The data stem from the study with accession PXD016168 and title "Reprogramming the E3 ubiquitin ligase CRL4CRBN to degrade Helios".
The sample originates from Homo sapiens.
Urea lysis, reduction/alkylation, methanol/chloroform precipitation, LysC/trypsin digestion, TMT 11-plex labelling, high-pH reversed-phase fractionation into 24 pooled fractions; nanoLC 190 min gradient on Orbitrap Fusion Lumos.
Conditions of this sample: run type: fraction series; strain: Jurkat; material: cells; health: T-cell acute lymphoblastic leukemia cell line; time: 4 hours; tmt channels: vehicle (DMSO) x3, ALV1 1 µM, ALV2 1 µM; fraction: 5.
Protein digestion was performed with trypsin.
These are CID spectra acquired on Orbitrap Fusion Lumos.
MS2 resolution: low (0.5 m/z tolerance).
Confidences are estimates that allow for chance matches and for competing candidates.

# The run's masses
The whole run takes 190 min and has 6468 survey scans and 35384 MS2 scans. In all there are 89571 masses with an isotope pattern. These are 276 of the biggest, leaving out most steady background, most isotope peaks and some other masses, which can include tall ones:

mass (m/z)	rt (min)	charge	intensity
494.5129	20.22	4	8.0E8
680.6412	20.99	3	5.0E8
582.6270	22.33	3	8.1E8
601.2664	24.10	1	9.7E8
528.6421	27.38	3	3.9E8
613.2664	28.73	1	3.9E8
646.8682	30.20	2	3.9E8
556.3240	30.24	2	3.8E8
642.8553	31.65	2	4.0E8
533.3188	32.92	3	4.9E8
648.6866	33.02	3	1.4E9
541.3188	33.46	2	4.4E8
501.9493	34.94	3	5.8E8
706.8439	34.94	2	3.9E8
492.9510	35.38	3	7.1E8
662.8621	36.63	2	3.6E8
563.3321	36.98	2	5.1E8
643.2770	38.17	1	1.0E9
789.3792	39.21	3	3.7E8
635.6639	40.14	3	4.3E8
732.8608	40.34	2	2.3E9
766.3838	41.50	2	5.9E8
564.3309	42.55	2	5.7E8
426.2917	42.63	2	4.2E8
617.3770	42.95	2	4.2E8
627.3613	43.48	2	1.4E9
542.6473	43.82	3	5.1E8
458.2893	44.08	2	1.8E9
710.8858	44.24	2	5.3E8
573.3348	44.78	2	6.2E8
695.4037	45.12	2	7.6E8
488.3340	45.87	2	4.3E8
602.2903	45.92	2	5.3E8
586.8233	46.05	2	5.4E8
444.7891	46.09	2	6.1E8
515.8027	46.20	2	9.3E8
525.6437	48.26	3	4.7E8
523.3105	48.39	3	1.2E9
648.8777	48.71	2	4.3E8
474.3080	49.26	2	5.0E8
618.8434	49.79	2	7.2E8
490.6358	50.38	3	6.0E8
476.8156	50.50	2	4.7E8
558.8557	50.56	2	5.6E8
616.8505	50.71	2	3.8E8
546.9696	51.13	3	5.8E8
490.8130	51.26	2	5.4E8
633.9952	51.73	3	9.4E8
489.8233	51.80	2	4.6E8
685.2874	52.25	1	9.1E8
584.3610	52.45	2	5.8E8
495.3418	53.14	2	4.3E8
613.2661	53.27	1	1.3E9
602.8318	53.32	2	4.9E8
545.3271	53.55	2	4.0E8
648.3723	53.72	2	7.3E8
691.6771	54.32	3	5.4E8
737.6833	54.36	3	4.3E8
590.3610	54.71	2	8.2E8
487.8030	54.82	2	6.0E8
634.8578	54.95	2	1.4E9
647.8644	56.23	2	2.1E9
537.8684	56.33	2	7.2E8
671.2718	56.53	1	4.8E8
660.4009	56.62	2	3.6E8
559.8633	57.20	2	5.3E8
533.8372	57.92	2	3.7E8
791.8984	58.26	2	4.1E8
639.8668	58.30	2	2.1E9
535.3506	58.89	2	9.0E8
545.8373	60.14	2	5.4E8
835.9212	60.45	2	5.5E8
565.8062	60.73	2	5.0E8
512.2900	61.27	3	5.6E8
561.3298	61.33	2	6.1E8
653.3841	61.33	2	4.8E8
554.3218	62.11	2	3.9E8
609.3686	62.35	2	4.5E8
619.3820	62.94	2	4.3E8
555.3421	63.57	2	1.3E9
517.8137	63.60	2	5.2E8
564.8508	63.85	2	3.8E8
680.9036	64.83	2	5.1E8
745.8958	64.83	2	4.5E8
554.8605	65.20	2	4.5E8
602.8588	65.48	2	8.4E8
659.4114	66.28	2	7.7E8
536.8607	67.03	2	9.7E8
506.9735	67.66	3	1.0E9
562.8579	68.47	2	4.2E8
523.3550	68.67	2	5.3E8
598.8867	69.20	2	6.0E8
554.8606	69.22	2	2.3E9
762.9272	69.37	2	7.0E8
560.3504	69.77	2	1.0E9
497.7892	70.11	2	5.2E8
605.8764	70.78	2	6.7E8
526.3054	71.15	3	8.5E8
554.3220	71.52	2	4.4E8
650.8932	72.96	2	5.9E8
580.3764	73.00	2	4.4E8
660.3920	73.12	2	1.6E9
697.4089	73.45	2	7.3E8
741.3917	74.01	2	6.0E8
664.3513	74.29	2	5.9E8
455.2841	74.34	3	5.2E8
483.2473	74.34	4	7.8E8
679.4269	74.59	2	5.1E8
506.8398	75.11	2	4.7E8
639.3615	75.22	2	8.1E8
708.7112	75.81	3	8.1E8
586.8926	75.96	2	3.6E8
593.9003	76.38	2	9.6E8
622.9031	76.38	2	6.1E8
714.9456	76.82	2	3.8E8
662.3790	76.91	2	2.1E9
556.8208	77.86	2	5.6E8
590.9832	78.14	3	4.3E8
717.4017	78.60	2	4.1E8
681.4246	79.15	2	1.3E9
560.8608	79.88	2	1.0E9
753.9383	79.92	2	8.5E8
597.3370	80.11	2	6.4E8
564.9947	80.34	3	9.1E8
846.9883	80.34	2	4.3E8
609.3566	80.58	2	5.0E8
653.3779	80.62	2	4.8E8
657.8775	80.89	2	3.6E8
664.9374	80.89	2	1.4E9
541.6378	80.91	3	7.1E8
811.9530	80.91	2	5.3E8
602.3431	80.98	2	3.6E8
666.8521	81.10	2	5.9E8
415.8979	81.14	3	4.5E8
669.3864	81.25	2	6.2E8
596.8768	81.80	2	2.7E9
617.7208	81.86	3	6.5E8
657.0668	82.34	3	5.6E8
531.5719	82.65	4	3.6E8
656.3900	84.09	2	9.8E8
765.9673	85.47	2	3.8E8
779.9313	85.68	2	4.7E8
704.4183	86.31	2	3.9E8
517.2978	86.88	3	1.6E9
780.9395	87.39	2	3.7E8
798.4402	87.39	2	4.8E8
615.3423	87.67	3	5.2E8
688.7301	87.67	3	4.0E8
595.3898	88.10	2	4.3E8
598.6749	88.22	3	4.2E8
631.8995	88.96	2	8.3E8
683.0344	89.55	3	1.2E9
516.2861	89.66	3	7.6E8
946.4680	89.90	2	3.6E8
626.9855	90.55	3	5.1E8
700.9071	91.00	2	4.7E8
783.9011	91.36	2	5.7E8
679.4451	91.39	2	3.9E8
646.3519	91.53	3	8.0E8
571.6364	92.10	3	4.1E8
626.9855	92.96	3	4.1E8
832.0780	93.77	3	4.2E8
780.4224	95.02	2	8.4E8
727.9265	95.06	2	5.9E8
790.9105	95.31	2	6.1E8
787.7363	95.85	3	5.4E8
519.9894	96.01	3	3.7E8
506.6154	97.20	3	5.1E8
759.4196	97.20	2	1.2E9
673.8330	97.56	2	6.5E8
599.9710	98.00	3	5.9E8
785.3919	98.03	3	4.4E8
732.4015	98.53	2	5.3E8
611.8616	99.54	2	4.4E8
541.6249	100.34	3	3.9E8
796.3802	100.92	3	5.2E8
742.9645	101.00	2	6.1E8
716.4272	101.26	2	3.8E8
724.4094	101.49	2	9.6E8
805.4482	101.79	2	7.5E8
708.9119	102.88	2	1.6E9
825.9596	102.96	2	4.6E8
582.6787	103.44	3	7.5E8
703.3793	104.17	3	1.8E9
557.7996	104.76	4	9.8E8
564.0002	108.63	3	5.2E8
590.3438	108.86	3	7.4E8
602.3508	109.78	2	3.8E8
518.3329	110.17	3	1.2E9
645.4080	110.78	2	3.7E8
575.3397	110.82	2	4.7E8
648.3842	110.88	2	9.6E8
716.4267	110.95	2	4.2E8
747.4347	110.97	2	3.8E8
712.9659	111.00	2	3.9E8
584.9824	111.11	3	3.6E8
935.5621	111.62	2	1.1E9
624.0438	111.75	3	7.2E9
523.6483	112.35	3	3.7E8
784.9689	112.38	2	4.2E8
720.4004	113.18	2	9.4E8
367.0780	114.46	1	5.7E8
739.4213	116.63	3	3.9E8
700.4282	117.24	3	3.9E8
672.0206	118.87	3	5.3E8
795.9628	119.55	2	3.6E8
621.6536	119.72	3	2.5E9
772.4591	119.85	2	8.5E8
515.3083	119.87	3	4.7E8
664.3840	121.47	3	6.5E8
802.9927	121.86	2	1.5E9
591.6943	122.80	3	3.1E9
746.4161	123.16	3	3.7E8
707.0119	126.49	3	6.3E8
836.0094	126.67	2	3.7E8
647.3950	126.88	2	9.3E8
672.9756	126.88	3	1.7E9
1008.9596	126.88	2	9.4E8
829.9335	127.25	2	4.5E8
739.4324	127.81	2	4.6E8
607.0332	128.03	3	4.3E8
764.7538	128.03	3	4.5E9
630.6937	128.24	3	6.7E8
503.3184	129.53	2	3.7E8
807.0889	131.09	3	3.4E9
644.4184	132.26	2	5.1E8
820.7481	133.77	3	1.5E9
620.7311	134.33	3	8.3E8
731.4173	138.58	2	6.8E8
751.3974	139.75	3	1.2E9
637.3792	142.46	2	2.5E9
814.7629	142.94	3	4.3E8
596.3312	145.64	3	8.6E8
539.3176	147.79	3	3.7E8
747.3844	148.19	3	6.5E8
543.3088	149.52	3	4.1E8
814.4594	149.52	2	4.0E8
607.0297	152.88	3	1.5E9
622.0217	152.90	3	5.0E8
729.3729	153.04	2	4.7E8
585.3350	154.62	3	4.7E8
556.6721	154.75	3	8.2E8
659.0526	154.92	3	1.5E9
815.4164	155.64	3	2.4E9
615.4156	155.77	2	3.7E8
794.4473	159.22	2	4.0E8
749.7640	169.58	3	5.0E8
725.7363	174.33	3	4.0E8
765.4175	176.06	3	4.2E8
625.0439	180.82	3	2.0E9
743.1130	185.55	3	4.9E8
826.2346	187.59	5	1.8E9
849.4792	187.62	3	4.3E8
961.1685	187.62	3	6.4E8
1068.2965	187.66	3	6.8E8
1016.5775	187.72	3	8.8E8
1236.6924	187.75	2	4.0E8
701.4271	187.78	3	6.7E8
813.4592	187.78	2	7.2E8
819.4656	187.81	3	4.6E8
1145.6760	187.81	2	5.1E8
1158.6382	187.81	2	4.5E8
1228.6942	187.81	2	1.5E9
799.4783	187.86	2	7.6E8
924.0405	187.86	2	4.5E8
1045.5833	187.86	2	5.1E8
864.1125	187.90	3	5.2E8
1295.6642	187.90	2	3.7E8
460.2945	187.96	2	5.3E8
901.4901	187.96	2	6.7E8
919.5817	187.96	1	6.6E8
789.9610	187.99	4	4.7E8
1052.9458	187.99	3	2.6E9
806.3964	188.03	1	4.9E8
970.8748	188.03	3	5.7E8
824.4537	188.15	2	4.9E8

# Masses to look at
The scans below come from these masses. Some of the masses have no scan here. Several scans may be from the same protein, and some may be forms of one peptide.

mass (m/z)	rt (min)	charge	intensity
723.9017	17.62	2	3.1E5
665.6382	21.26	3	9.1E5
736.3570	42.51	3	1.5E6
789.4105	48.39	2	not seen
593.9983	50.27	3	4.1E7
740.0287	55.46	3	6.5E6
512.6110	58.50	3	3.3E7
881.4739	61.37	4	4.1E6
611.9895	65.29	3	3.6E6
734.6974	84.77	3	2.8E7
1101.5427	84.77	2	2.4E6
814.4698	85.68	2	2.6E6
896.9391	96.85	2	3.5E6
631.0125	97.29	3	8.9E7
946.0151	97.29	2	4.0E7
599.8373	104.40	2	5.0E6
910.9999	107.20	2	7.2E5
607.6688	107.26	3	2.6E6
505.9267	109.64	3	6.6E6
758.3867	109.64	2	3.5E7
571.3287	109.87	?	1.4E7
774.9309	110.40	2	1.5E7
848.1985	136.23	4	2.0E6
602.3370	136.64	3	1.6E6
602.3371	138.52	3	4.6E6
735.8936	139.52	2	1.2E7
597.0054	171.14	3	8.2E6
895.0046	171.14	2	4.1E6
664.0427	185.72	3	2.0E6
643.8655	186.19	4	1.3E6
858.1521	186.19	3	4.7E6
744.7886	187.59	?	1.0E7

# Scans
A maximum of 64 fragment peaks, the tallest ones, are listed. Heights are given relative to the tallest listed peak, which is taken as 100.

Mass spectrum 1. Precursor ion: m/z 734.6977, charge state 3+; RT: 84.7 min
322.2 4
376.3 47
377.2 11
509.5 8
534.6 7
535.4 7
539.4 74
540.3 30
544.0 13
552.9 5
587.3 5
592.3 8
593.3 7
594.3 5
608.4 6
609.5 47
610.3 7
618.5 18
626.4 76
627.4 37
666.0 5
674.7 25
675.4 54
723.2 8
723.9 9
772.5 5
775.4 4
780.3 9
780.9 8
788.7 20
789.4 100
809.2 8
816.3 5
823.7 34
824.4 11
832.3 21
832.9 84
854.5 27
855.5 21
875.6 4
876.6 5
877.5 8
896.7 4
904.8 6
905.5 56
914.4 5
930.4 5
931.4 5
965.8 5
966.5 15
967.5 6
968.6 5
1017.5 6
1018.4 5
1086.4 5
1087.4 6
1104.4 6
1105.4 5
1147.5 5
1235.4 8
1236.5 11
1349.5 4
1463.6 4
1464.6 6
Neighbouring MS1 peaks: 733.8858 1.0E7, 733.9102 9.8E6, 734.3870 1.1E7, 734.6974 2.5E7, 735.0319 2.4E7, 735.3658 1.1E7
Fragment matches:
376.3	y1
377.2	y1 iso1
509.5	b7²⁺
539.4	y2
540.3	y2 iso1
544.0	b8-H2O²⁺
552.9	b8²⁺
587.3	b3
608.4	y3-H2O
609.5	b9-H2O²⁺
618.5	b9²⁺
626.4	y3
627.4	y3 iso1
674.7	b10²⁺
780.3	b12-H2O²⁺ or b12-NH3²⁺
788.7	b12²⁺
816.3	b5
823.7	b13-H2O²⁺
832.3	b13²⁺
854.5	y5
930.4	b6
1017.5	b7
1086.4	b8-H2O
1087.4	b8-NH3
1104.4	b8
1105.4	b8 iso1
1235.4	b9
1463.6	b11
Top candidate: (tmt)-NDQDNNSSMIDISYK(tmt) 0.99
From: Intermembrane lipid transfer protein VPS13C (VPS13C, Q709C8)

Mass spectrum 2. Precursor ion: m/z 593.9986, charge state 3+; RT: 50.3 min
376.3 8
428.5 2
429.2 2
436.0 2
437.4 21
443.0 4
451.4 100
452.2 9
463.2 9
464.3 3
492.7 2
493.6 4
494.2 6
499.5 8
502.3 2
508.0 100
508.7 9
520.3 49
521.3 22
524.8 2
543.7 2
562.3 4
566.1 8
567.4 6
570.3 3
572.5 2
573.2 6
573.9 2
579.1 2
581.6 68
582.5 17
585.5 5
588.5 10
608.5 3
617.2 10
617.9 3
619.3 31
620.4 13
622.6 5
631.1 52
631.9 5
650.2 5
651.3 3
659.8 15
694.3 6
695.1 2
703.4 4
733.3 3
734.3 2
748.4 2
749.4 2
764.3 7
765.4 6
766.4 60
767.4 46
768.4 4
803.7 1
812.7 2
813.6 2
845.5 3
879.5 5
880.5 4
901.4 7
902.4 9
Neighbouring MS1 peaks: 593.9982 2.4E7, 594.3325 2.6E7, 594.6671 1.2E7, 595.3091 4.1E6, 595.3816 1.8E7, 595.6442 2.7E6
Fragment matches:
376.3	y1
451.4	b5²⁺
463.2	y2
464.3	y2 iso1
508.0	b6²⁺
508.7	y7²⁺
520.3	y3
566.1	y8²⁺
581.6	b7²⁺
619.3	y4
620.4	y4 iso1
631.1	b8²⁺
659.8	b9²⁺
764.3	b4
766.4	y5
879.5	y6
901.4	b5
Top candidate: (tmt)-QYENHIFVGSK(tmt) 0.99
From: Large ribosomal subunit protein mL65 (MRPS30, Q9NP92)

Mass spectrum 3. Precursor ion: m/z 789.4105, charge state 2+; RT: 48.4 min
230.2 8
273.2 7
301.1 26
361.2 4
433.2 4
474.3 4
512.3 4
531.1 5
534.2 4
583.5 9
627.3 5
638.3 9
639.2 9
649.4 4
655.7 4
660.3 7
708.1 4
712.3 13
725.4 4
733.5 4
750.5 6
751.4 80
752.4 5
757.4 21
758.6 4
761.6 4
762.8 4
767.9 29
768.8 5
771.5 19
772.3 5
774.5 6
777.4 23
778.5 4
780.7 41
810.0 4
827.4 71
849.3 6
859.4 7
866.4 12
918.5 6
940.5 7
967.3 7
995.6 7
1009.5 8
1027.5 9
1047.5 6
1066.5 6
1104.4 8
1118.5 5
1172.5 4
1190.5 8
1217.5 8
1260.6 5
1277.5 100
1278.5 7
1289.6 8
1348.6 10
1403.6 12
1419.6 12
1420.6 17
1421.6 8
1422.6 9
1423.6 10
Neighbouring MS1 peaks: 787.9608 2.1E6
Fragment matches:
273.2	a1
301.1	b1
512.3	b3
534.2	y4-NH3
583.5	b4
638.3	y5
712.3	b5
733.5	y6-H2O
751.4	y6
752.4	y6 iso1
780.7	parent-H2O²⁺
827.4	b6
849.3	y7-NH3
866.4	y7
940.5	b7
995.6	y8
1009.5	b8-H2O
1027.5	b8
1066.5	y9
1172.5	b9-H2O
1190.5	b9
1260.6	y11-NH3
1277.5	y11
1278.5	y11 iso1
1289.6	b10
1403.6	b11
Top candidate: (tmt)-APNAEDLSYVNR 0.99
From: Putative nuclease HARBI1 (HARBI1, Q96MB7)

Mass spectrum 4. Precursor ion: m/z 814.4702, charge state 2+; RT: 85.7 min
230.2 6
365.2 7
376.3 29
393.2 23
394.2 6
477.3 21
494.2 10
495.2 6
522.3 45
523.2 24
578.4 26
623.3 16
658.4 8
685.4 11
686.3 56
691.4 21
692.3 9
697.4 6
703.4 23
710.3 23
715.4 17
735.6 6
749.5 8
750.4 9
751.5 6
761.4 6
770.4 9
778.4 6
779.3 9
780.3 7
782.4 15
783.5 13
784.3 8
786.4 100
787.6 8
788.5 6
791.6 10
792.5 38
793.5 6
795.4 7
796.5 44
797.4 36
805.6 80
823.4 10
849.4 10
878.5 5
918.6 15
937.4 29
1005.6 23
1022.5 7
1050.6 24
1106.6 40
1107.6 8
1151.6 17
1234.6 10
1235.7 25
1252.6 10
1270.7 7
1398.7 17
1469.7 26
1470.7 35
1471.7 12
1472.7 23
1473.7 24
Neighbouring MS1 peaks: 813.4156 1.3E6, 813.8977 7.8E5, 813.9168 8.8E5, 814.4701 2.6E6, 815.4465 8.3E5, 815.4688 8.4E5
Fragment matches:
365.2	a1
376.3	y1
393.2	b1
477.3	y2
494.2	a2
522.3	b2
578.4	y3
623.3	b3
691.4	y4
710.3	b4
795.4	a5
823.4	b5
918.6	y6
937.4	b6
1005.6	y7
1022.5	a7
1050.6	b7
1106.6	y8
1107.6	y8 iso1
1151.6	b8
1234.6	b9-H2O
1235.7	y9
1252.6	b9
Top candidate: (tmt)-YETSLNLTTK(tmt) 0.99
From: Transcription factor E2F1 (E2F1, Q01094)

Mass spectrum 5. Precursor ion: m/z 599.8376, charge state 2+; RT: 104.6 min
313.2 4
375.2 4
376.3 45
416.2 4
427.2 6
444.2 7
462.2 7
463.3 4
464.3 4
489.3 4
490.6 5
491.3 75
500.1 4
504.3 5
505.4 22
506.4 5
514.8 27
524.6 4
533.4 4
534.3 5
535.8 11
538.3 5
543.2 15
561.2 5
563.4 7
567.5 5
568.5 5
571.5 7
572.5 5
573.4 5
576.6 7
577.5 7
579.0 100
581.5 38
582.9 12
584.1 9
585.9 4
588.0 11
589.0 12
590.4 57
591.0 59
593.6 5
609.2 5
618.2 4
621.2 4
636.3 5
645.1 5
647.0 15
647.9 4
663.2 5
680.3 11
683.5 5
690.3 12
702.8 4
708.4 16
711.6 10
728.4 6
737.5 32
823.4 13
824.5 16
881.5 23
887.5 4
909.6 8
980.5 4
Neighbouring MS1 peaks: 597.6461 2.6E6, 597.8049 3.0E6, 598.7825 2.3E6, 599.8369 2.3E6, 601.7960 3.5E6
Fragment matches:
375.2	b4
376.3	y1
444.2	b5-H2O
462.2	b5
491.3	y2
514.8	y7²⁺
543.2	y8²⁺
573.4	y3-NH3
590.4	y3
591.0	parent-H2O²⁺
609.2	b6
690.3	b7-H2O
708.4	b7
737.5	y4
823.4	b8
824.5	y5
881.5	y6
Top candidate: IGFGSFVDK(tmt) 0.90; or LGFGSFVDK(tmt) 0.05
Leucine and isoleucine cannot be told apart here.
From: Integrin beta-2 (ITGB2, P05107) (or a close relative)

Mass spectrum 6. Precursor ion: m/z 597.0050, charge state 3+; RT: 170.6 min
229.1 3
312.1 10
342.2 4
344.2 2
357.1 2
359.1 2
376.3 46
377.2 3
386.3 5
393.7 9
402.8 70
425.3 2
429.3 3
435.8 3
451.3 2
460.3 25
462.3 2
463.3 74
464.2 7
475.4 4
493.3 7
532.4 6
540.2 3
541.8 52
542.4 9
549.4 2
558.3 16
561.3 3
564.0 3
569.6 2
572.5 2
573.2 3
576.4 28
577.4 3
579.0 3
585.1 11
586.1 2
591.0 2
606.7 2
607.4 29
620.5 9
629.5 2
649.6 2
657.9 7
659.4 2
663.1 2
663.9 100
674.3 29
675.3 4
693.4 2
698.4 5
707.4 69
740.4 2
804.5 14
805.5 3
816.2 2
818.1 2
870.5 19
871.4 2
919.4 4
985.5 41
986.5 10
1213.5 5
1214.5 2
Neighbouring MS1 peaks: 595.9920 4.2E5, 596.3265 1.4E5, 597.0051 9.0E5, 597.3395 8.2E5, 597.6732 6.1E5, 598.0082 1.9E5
Fragment matches:
376.3	y1
377.2	y1 iso1
402.8	y5²⁺
435.8	b6²⁺
460.3	y6²⁺
463.3	y2
464.2	y2 iso1
493.3	b7²⁺
541.8	b8²⁺
549.4	y8-H2O²⁺
558.3	y8²⁺ or y3-H2O
561.3	b3
576.4	y3
577.4	y3 iso1
607.4	b9²⁺
663.9	b10²⁺
674.3	b4
675.3	b4 iso1
698.4	b11-H2O²⁺
707.4	y4
804.5	y5
805.5	y5 iso1
870.5	b6
871.4	b6 iso1
919.4	y6
985.5	b7
986.5	b7 iso1
1213.5	b9
1214.5	b9 iso1
Top candidate: (tmt)-MAELPVDPMLSK(tmt) 0.99
From: Pre-mRNA-splicing factor ATP-dependent RNA helicase DHX16 (DHX16, O60231)

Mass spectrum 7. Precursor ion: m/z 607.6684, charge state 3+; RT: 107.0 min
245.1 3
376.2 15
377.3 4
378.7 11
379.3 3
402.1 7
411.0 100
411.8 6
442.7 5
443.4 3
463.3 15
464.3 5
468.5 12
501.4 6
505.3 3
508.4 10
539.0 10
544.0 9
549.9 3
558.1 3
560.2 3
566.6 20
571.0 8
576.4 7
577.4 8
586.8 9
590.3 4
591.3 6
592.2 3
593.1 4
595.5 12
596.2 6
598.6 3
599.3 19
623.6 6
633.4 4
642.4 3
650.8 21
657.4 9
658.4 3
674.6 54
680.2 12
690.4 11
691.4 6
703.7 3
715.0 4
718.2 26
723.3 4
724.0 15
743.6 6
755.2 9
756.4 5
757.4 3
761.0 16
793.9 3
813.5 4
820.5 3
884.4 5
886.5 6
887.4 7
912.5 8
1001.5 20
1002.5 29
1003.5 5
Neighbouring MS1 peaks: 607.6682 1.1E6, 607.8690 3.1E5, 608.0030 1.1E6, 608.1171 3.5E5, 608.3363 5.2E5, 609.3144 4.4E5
Compared with scan 6, the neutral mass is about 31.99 Da heavier. Shared peaks include scan 6's y1, y2 and y3. Moved by the same mass, divided by the ion's charge: scan 6's b10²⁺ to 680.2.
Fragment matches:
376.2	y1
411.0	y5²⁺
463.3	y2
464.3	y2 iso1
468.5	y6²⁺
501.4	b7²⁺
549.9	b8²⁺
566.6	y8²⁺
576.4	y3
577.4	b3
680.2	b10²⁺
690.4	b4
691.4	b4 iso1
820.5	y5
886.5	b6
1001.5	b7
Top candidate: (tmt)-M(ox)AELPVDPM(ox)LSK(tmt) 0.99
From: Pre-mRNA-splicing factor ATP-dependent RNA helicase DHX16 (DHX16, O60231)

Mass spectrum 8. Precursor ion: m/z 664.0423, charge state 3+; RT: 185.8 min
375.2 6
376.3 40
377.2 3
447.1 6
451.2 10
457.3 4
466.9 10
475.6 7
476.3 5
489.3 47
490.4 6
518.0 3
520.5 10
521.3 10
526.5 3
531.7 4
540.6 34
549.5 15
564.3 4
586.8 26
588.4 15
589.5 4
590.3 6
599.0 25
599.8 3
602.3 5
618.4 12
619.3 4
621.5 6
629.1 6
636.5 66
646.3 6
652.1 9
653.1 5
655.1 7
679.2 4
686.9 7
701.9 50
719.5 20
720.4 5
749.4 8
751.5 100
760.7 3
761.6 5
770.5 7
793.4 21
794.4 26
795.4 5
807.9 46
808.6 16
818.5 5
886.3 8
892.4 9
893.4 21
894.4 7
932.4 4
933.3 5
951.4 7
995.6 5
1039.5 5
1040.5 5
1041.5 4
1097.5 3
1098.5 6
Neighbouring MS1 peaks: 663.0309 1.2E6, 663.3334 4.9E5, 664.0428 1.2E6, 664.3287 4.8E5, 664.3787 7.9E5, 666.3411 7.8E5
Fragment matches:
376.3	y1
377.2	y1 iso1
457.3	b7²⁺
489.3	y2
490.4	y2 iso1
586.8	b9²⁺
588.4	y3
589.5	y3 iso1
636.5	b10²⁺
701.9	b11²⁺
719.5	y4
720.4	y4 iso1
751.5	b12²⁺
807.9	b13²⁺
818.5	y5
Top candidate: (tmt)-SIADPAEQMVMVIK(tmt) 0.90
From: Transcription factor E2F1 (E2F1, Q01094)

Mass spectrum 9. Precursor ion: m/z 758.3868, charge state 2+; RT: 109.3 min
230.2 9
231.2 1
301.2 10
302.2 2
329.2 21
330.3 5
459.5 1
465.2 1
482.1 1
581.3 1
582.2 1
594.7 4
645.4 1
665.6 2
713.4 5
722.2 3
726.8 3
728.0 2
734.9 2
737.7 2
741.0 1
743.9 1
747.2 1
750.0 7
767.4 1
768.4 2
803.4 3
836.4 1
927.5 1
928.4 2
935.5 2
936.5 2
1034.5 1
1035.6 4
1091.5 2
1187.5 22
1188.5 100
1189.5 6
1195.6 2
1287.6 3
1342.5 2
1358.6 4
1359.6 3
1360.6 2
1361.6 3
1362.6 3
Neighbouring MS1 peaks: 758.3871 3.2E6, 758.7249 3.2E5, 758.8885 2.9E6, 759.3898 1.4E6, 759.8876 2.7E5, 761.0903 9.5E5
Fragment matches:
301.2	a1
329.2	b1
581.3	y4
836.4	b5
935.5	b6
1187.5	y9
Top candidate: (tmt)-VPYC(cam)SVVC(cam)FR 0.99
From: Zinc finger HIT domain-containing protein 3 (ZNHIT3, Q15649)

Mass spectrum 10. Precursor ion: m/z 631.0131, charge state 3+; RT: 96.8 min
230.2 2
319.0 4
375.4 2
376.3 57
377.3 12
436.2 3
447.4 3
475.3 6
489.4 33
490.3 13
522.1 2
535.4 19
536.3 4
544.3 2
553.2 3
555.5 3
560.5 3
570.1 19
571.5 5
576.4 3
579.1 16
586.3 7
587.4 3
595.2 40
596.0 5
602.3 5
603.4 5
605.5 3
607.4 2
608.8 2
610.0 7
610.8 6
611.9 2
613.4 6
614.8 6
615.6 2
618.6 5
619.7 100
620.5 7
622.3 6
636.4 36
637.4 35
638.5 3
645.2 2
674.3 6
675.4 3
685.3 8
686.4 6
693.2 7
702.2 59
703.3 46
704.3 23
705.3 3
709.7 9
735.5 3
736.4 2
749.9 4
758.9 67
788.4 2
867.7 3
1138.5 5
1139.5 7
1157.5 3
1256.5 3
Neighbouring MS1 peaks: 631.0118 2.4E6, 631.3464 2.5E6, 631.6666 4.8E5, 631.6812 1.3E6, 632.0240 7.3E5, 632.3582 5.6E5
Fragment matches:
376.3	y1
377.3	y1 iso1
489.4	y2
490.3	y2 iso1
535.4	b9²⁺
579.1	b10²⁺
595.2	y9²⁺
602.3	b4
619.7	b11-H2O²⁺
636.4	y3
685.3	b5-H2O
702.2	b12²⁺
709.7	y12²⁺
735.5	y4
1138.5	b10-H2O
Top candidate: (tmt)-EDGATPPDGSVFIK(tmt) 0.99
From: Tetratricopeptide repeat protein 33 (TTC33, Q6PID6)

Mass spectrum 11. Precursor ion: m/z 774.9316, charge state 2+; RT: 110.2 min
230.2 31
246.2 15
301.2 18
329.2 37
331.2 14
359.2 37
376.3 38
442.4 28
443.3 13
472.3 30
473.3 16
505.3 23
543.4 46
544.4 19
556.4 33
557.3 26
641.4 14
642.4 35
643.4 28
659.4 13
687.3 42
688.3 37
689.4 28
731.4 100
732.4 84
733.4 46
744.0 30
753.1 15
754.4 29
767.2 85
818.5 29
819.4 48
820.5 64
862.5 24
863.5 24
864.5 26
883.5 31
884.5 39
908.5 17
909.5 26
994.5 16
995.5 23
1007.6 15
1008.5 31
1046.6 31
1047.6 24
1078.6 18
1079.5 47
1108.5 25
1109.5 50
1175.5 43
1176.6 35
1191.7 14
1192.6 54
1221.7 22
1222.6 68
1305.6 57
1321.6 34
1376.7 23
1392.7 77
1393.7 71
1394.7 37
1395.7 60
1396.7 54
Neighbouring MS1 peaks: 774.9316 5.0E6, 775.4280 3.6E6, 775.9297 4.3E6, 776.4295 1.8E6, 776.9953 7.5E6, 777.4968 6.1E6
Fragment matches:
301.2	a1
329.2	b1
376.3	y1
442.4	b2
505.3	y2
556.4	b3
687.3	b4
731.4	y4
818.5	b5
862.5	y5
Top candidate: (tmt)-VLNMMPEEK(tmt) 0.90
From: Tudor-interacting repair regulator protein (NUDT16L1, Q9BRJ7)

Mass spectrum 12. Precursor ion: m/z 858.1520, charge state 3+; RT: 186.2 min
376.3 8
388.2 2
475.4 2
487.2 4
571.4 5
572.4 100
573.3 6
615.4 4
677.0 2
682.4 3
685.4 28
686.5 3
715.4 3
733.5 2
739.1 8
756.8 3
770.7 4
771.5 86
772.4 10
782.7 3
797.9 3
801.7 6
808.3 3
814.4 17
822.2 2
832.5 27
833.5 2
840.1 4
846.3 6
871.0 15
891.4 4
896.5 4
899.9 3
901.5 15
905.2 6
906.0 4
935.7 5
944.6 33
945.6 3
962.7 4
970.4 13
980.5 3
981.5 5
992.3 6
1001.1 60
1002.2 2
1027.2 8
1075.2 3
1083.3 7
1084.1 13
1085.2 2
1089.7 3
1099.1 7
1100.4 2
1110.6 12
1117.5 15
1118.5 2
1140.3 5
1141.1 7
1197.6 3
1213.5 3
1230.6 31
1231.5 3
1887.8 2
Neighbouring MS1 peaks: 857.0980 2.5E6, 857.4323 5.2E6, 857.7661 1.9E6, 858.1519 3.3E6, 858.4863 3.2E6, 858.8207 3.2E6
Fragment matches:
376.3	y1
388.2	b2
475.4	y2
487.2	b3
572.4	y3
573.3	y3 iso1
615.4	b4
685.4	y4
686.5	y4 iso1
771.5	b6
772.4	b6 iso1
814.4	b14²⁺
832.5	y5
833.5	y5 iso1
871.0	b15²⁺
901.5	y14²⁺
944.6	b16²⁺
970.4	y16-H2O²⁺
981.5	b8
1001.1	b17²⁺
1084.1	y18-H2O²⁺
1099.1	b19²⁺
1110.6	b9
1197.6	b10
1887.8	b16
Top candidate: (tmt)-ASVQGVPLESSNNDIFLPVK(tmt) 0.99
From: Mis18-binding protein 1 (MIS18BP1, Q6P0N0)

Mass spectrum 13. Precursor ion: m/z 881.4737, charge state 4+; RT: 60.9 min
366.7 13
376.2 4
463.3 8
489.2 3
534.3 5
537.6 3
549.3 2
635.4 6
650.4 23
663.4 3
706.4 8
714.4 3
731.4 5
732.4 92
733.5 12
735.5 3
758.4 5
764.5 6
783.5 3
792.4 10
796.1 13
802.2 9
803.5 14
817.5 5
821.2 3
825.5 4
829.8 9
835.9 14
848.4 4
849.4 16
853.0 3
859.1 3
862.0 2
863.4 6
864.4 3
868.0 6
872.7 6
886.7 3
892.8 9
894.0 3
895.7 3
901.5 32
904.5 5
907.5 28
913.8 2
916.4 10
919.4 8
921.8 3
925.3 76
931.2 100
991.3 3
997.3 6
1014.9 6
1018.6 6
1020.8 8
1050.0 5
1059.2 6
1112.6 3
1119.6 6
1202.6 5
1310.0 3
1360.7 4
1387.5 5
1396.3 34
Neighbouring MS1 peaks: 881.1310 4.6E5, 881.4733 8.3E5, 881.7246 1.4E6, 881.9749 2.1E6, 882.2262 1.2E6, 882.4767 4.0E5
Fragment matches:
366.7	y5²⁺
376.2	y1
463.3	y2
534.3	y3
635.4	y4
650.4	b10²⁺
706.4	b19³⁺
714.4	y5-H2O
732.4	y5
733.5	y5 iso1
783.5	b5
802.2	b22³⁺
803.5	y6
835.9	b23³⁺
849.4	y24³⁺
863.4	b6-NH3
864.4	b6-NH3 iso1
904.5	y7
907.5	b25³⁺
931.2	b26³⁺
1018.6	y8
1059.2	b19²⁺
1112.6	y21²⁺
1119.6	y9
1202.6	b22²⁺
1360.7	b25²⁺
1396.3	b26²⁺
Top candidate: (tmt)-NRPSVPPPPQPPGVHSAGDSSLTNTAPTASK(tmt) 0.99
From: Rho GTPase-activating protein 17 (ARHGAP17, Q68EM7)

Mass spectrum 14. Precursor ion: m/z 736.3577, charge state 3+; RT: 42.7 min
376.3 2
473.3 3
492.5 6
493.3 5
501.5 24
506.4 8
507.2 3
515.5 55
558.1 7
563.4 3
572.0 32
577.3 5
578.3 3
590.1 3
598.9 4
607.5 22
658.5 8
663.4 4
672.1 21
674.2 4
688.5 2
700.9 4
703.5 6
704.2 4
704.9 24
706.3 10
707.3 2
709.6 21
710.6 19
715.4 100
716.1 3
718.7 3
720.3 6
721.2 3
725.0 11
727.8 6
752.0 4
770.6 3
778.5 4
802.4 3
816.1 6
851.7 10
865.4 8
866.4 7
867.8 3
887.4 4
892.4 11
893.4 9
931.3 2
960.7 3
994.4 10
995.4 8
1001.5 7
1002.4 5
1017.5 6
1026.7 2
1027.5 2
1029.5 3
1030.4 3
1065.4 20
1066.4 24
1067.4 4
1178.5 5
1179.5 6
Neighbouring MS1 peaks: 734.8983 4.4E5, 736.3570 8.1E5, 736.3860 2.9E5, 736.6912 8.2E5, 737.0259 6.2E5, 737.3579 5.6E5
Fragment matches:
515.5	b7²⁺
572.0	b8²⁺
577.3	y5
607.5	b9²⁺
658.5	y11²⁺
672.1	b10²⁺
706.3	y12-H2O²⁺
715.4	y12²⁺
752.0	b11²⁺
778.5	b5
851.7	b13²⁺
865.4	y7
892.4	b6
994.4	y8
995.4	y8 iso1
1029.5	b7
1065.4	y9
1178.5	y10
Top candidate: (tmt)-LSC(cam)TSNHLAEC(cam)QAAM(ox)LR 0.99
From: FYVE and coiled-coil domain-containing protein 1 (FYCO1, Q9BQS8)

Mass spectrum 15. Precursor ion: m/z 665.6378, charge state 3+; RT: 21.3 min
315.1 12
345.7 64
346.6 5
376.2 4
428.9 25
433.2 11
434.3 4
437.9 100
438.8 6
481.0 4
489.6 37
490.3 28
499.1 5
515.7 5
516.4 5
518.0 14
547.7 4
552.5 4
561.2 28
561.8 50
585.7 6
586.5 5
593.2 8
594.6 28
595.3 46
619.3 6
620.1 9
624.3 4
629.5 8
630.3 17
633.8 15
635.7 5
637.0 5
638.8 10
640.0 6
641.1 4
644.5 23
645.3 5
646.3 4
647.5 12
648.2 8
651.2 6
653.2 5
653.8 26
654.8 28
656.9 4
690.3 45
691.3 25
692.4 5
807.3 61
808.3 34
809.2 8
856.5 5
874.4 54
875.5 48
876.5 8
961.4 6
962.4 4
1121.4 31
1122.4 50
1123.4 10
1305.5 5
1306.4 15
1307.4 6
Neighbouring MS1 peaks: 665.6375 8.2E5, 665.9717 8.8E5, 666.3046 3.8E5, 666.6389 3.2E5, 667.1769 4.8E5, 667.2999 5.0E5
Fragment matches:
345.7	y4²⁺
376.2	y1
428.9	y6-H2O²⁺
433.2	y2
434.3	y2 iso1
437.9	y6²⁺
490.3	a2
518.0	y7²⁺
561.2	b7²⁺
593.2	y3
595.3	y9²⁺
619.3	a3
630.3	b3-NH3
644.5	b9-H2O²⁺
653.2	b9²⁺
690.3	y4
691.3	y4 iso1
807.3	b4
808.3	b4 iso1
856.5	y6-H2O
874.4	y6
961.4	b6
962.4	b6 iso1
1121.4	b7
1305.5	b9
Top candidate: (tmt)-C(cam)QEC(cam)PGC(cam)PSPC(cam)GK(tmt) 0.99
From: Integrin beta-2 (ITGB2, P05107)

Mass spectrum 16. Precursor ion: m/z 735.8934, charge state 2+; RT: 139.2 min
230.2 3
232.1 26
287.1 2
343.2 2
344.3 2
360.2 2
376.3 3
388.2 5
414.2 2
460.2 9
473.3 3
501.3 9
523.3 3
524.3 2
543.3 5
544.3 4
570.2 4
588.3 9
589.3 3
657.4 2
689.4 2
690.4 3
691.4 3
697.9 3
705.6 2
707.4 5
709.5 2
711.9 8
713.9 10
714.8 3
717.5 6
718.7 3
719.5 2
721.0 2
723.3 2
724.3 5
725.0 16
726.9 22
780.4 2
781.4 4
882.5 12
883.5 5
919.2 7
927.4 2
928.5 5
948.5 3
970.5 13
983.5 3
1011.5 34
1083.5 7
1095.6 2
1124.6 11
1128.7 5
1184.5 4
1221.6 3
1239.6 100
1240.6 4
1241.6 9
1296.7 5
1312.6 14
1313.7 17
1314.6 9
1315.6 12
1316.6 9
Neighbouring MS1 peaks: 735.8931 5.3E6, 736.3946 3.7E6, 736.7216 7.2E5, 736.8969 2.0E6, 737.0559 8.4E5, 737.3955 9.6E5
Fragment matches:
232.1	y2
287.1	b1
360.2	a2
388.2	b2
460.2	y4
473.3	a3
501.3	b3
570.2	b4-H2O
588.3	b4
707.4	a5
717.5	b5-H2O
718.7	b5-H2O iso1
726.9	parent-H2O²⁺
882.5	b6
970.5	y8
983.5	a7
1011.5	b7
1083.5	y9
1124.6	b8
1184.5	y10
1221.6	b9-H2O
1239.6	b9
1240.6	b9 iso1
1296.7	b10
Top candidate: (tmt)-GTISFFEIDGR 0.99
From: Histone acetyltransferase KAT5 (KAT5, Q92993)

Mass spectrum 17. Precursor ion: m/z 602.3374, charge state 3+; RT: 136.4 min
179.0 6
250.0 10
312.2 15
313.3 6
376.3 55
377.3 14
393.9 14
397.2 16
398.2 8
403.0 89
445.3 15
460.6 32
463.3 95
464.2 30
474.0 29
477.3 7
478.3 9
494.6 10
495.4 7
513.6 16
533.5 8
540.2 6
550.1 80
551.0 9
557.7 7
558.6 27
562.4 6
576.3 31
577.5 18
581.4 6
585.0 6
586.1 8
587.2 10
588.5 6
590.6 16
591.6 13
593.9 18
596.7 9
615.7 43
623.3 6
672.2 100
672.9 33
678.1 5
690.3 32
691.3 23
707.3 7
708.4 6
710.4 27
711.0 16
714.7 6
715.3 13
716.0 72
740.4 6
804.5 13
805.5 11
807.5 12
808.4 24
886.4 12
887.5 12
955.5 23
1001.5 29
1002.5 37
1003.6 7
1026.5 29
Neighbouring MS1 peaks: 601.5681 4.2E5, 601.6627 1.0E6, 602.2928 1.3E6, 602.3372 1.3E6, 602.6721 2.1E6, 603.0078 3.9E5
Relative to scan 7, this peptide measures about 15.99 Da lighter. Recurring here: that scan's b4, b6, b7, b8²⁺, y1, y2 and y3. Moved by the same mass, divided by the ion's charge: that scan's b10²⁺ to 672.2, y5 to 804.5, y5²⁺ to 403.0, y6²⁺ to 460.6, y8²⁺ to 558.6.
Fragment matches:
376.3	y1
403.0	y5²⁺
445.3	y2-H2O
460.6	y6²⁺
463.3	y2
464.2	y2 iso1
550.1	b8²⁺
558.6	y8²⁺
576.3	y3
615.7	b9²⁺
672.2	b10²⁺
690.3	b4
715.3	b11²⁺ or y11²⁺
804.5	y5
886.4	b6
1001.5	b7
Top candidate: (tmt)-M(ox)AELPVDPMLSK(tmt) 0.99
From: Pre-mRNA-splicing factor ATP-dependent RNA helicase DHX16 (DHX16, O60231)

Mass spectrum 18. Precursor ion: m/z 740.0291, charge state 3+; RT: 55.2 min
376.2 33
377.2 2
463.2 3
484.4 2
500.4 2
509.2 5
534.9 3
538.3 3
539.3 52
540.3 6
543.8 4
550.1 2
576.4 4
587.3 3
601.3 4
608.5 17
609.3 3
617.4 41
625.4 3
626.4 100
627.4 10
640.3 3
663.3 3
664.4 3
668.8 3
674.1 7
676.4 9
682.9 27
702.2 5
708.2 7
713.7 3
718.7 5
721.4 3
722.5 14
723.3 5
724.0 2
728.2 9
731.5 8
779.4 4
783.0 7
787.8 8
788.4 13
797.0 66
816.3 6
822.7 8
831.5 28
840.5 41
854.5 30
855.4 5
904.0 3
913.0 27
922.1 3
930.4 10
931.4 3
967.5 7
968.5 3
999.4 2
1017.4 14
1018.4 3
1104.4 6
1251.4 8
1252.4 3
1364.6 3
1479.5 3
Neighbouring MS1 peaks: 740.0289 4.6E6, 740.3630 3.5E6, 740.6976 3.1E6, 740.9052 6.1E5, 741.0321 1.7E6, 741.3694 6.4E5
Against scan 1, this peptide measures about 15.99 Da heavier. Shared peaks include scan 1's b6, b7, b7²⁺, b8, y1, y2, y3 and y5. Shifted by that mass, divided by the ion's charge: that scan's b9 to 1251.4, b10²⁺ to 682.9, b11 to 1479.5, b12²⁺ to 797.0, b13²⁺ to 840.5.
Fragment matches:
376.2	y1
377.2	y1 iso1
484.4	y6²⁺
509.2	b7²⁺
539.3	y2
540.3	y2 iso1
543.8	b8-H2O²⁺
587.3	b3
601.3	y8²⁺
617.4	b9-H2O²⁺
626.4	y3
627.4	y3 iso1
682.9	b10²⁺
721.4	y4-H2O
731.5	b11-H2O²⁺
787.8	b12-H2O²⁺
797.0	b12²⁺
831.5	b13-H2O²⁺
840.5	b13²⁺
854.5	y5
855.4	y5 iso1
913.0	b14-H2O²⁺
922.1	b14²⁺
930.4	b6
931.4	b6 iso1
967.5	y6
968.5	y6 iso1
999.4	b7-H2O
1017.4	b7
1018.4	b7 iso1
1104.4	b8
1251.4	b9
1252.4	b9 iso1
1364.6	b10
1479.5	b11
Top candidate: (tmt)-NDQDNNSSM(ox)IDISYK(tmt) 0.99
From: Intermembrane lipid transfer protein VPS13C (VPS13C, Q709C8)

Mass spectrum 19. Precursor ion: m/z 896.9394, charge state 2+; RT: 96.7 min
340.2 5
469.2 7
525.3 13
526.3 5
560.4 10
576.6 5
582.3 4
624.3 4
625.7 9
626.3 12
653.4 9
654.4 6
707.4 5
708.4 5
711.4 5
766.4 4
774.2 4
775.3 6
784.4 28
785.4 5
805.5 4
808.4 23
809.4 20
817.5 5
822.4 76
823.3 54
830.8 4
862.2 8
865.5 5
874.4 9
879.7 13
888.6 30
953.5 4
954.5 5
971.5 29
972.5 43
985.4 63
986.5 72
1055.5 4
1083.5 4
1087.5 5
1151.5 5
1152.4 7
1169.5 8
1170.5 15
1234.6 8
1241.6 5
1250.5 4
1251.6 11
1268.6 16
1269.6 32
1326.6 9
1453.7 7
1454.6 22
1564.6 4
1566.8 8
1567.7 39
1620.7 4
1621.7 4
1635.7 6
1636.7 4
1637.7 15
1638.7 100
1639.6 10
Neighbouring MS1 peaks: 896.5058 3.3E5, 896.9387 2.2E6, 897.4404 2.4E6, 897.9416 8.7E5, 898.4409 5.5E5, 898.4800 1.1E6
Fragment matches:
340.2	y3
525.3	y5
526.3	y5 iso1
560.4	b3
624.3	y6
707.4	b4
711.4	y7
805.5	b5-NH3
808.4	y8
822.4	b5
953.5	y9-H2O
954.5	y9-NH3
971.5	y9
985.4	b6
1151.5	b8-H2O
1152.4	b8-NH3
1169.5	b8
1250.5	b9-H2O
1251.6	b9-NH3
1268.6	b9
1453.7	b11
1566.8	b12
1620.7	b13-NH3
1621.7	b13-NH3 iso1
1637.7	b13
Top candidate: (tmt)-SNEFDYPSVGQLAH 0.99
From: Integrin beta-2 (ITGB2, P05107)

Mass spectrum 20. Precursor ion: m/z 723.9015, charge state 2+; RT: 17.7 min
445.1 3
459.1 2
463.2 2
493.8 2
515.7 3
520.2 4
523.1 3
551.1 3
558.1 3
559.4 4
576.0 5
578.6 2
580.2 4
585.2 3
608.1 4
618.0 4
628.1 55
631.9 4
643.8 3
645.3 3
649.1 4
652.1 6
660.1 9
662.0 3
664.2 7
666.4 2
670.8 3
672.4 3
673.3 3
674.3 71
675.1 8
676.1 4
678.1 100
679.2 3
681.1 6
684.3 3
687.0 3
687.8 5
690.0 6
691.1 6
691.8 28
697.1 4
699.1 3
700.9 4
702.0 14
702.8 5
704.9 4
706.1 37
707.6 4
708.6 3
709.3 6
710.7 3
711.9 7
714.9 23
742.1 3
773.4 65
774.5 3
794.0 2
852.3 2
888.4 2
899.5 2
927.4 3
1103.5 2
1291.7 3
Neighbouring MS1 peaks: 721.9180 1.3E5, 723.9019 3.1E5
Fragment matches:
463.2	y2
520.2	y3
559.4	b3
674.3	b4
714.9	parent-H2O²⁺
773.4	y6
774.5	y6 iso1
888.4	y7
899.5	a7
927.4	b7
1103.5	y9
Top candidate: (tmt)-NTNDPGVGSK(tmt) 0.99
From: Transcriptional regulator Kaiso (ZBTB33, Q86T24)

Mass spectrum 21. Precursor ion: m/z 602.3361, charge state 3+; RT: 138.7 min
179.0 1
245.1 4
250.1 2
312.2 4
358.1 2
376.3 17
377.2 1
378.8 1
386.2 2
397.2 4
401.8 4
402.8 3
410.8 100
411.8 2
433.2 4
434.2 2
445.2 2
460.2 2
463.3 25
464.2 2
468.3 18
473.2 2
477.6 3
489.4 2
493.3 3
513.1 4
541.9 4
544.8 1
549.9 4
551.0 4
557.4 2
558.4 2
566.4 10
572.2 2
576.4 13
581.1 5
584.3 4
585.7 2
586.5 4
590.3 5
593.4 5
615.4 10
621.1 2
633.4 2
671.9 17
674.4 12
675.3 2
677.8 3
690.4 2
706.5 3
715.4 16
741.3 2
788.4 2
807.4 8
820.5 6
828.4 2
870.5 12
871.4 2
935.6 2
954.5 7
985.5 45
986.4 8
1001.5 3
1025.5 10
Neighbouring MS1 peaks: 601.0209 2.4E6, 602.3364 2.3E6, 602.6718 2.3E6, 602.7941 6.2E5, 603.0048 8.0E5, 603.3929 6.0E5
Same precursor as scan 17, but 2 min later. A modification may sit on another residue here, which would move the fragments between the two sites. The peaks in common include that scan's b9²⁺, b10²⁺, y1, y2 and y3.
Fragment matches:
376.3	y1
377.2	y1 iso1
410.8	y5²⁺
463.3	y2
464.2	y2 iso1
468.3	y6²⁺
493.3	b7²⁺
541.9	b8²⁺
566.4	y8²⁺
576.4	y3
615.4	b9²⁺
671.9	b10²⁺
674.4	b4
675.3	b4 iso1
715.4	b11²⁺
820.5	y5
870.5	b6
871.4	b6 iso1
985.5	b7
986.4	b7 iso1
Top candidate: (tmt)-MAELPVDPM(ox)LSK(tmt) 0.99
From: Pre-mRNA-splicing factor ATP-dependent RNA helicase DHX16 (DHX16, O60231)

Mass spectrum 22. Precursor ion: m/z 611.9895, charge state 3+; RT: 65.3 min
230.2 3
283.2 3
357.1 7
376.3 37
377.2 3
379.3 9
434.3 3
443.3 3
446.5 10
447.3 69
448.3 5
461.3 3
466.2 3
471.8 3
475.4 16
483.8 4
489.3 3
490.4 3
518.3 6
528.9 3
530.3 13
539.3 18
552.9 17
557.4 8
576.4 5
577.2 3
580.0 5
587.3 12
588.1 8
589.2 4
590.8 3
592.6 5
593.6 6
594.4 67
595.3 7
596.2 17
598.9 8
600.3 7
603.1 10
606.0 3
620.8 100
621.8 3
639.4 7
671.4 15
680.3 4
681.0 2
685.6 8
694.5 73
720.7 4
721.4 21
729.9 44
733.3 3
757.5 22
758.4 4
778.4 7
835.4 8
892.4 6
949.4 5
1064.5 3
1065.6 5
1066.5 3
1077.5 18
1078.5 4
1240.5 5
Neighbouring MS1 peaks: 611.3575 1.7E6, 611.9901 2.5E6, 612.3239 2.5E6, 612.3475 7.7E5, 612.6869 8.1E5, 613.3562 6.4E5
Fragment matches: -
Top candidate: unidentified

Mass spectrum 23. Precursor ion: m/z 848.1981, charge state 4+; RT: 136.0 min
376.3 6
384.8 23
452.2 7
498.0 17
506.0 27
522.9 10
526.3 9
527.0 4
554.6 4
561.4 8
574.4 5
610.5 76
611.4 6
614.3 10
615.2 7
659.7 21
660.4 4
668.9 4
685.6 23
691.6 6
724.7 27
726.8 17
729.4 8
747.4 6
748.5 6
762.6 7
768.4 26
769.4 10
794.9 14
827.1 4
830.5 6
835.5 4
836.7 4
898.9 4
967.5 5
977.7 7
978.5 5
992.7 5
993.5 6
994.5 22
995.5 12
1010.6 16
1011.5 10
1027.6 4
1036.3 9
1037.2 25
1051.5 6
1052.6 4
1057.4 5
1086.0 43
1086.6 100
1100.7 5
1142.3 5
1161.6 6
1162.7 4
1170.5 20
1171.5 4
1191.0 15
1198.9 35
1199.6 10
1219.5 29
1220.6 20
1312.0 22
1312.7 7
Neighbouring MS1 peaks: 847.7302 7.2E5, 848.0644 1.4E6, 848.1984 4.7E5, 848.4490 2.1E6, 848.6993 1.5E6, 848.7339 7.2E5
Fragment matches:
384.8	y7²⁺
498.0	y9²⁺
506.0	b7²⁺
526.3	y10²⁺
554.6	b8²⁺
574.4	y5
610.5	y12²⁺
768.4	y7
769.4	y7 iso1
993.5	b7-NH3
994.5	y9
995.5	y9 iso1
1010.6	b7
1011.5	b7 iso1
1037.2	y21²⁺
1051.5	y10
1052.6	y10 iso1
1086.0	b19²⁺
1142.3	y23²⁺
1170.5	b21²⁺
1191.0	y24²⁺
1198.9	b22²⁺
1219.5	y12
1220.6	y12 iso1
1312.0	b24²⁺
Top candidate: (tmt)-HISPAFQPPLPPTDGSTVVPAGPEPPPQSSR 0.90
From: Rho GTPase-activating protein 17 (ARHGAP17, Q68EM7)

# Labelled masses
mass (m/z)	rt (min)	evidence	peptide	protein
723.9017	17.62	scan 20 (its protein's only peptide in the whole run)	(tmt)-NTNDPGVGSK(tmt)	ZBTB33 (rests on one peptide)
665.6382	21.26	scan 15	(tmt)-C(cam)QEC(cam)PGC(cam)PSPC(cam)GK(tmt)	ITGB2
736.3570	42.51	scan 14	(tmt)-LSC(cam)TSNHLAEC(cam)QAAM(ox)LR	FYCO1
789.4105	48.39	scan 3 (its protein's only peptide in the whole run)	(tmt)-APNAEDLSYVNR	HARBI1 (rests on one peptide)
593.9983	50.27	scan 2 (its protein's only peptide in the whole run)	(tmt)-QYENHIFVGSK(tmt)	MRPS30 (rests on one peptide)
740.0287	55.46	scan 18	(tmt)-NDQDNNSSM(ox)IDISYK(tmt)	VPS13C
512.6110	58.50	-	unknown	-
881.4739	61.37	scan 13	(tmt)-NRPSVPPPPQPPGVHSAGDSSLTNTAPTASK(tmt)	ARHGAP17
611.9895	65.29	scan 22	unknown	-
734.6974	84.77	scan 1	(tmt)-NDQDNNSSMIDISYK(tmt)	VPS13C
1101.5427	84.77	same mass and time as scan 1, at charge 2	(tmt)-NDQDNNSSMIDISYK(tmt)	VPS13C
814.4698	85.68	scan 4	(tmt)-YETSLNLTTK(tmt)	E2F1
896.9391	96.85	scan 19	(tmt)-SNEFDYPSVGQLAH	ITGB2
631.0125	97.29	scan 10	(tmt)-EDGATPPDGSVFIK(tmt)	TTC33
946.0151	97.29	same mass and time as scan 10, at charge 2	(tmt)-EDGATPPDGSVFIK(tmt)	TTC33
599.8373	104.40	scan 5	IGFGSFVDK(tmt)	ITGB2 (or a close relative)
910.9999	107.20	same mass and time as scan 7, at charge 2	(tmt)-M(ox)AELPVDPM(ox)LSK(tmt)	DHX16
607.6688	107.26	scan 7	(tmt)-M(ox)AELPVDPM(ox)LSK(tmt)	DHX16
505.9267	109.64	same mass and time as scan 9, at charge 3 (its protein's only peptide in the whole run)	(tmt)-VPYC(cam)SVVC(cam)FR	ZNHIT3 (rests on one peptide)
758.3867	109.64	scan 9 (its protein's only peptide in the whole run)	(tmt)-VPYC(cam)SVVC(cam)FR	ZNHIT3 (rests on one peptide)
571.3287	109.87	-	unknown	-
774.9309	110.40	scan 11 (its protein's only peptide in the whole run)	(tmt)-VLNMMPEEK(tmt)	NUDT16L1 (rests on one peptide)
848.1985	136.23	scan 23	(tmt)-HISPAFQPPLPPTDGSTVVPAGPEPPPQSSR	ARHGAP17
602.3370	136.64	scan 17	(tmt)-M(ox)AELPVDPMLSK(tmt)	DHX16
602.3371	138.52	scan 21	(tmt)-MAELPVDPM(ox)LSK(tmt)	DHX16
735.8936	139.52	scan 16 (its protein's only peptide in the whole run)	(tmt)-GTISFFEIDGR	KAT5 (rests on one peptide)
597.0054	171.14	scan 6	(tmt)-MAELPVDPMLSK(tmt)	DHX16
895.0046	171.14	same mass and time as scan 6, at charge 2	(tmt)-MAELPVDPMLSK(tmt)	DHX16
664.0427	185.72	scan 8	(tmt)-SIADPAEQMVMVIK(tmt)	E2F1
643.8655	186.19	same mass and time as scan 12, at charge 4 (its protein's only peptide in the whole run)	(tmt)-ASVQGVPLESSNNDIFLPVK(tmt)	MIS18BP1 (rests on one peptide)
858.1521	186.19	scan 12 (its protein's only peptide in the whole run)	(tmt)-ASVQGVPLESSNNDIFLPVK(tmt)	MIS18BP1 (rests on one peptide)
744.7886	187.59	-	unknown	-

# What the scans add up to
- Scans 4 and 8: 2 peptides of Transcription factor E2F1 (E2F1, Q01094). These scans cover residues 128-137 and 253-266 of its 437 residues.
- Scans 5, 15 and 19: 3 peptides of Integrin beta-2 (ITGB2, P05107). These scans cover residues 166-174, 296-309 and 612-624 of its 769 residues. 1 of the peptides could also come from a close relative.
- Scans 13 and 23: 2 peptides of Rho GTPase-activating protein 17 (ARHGAP17, Q68EM7). These scans cover residues 518-548 and 805-835 of its 881 residues.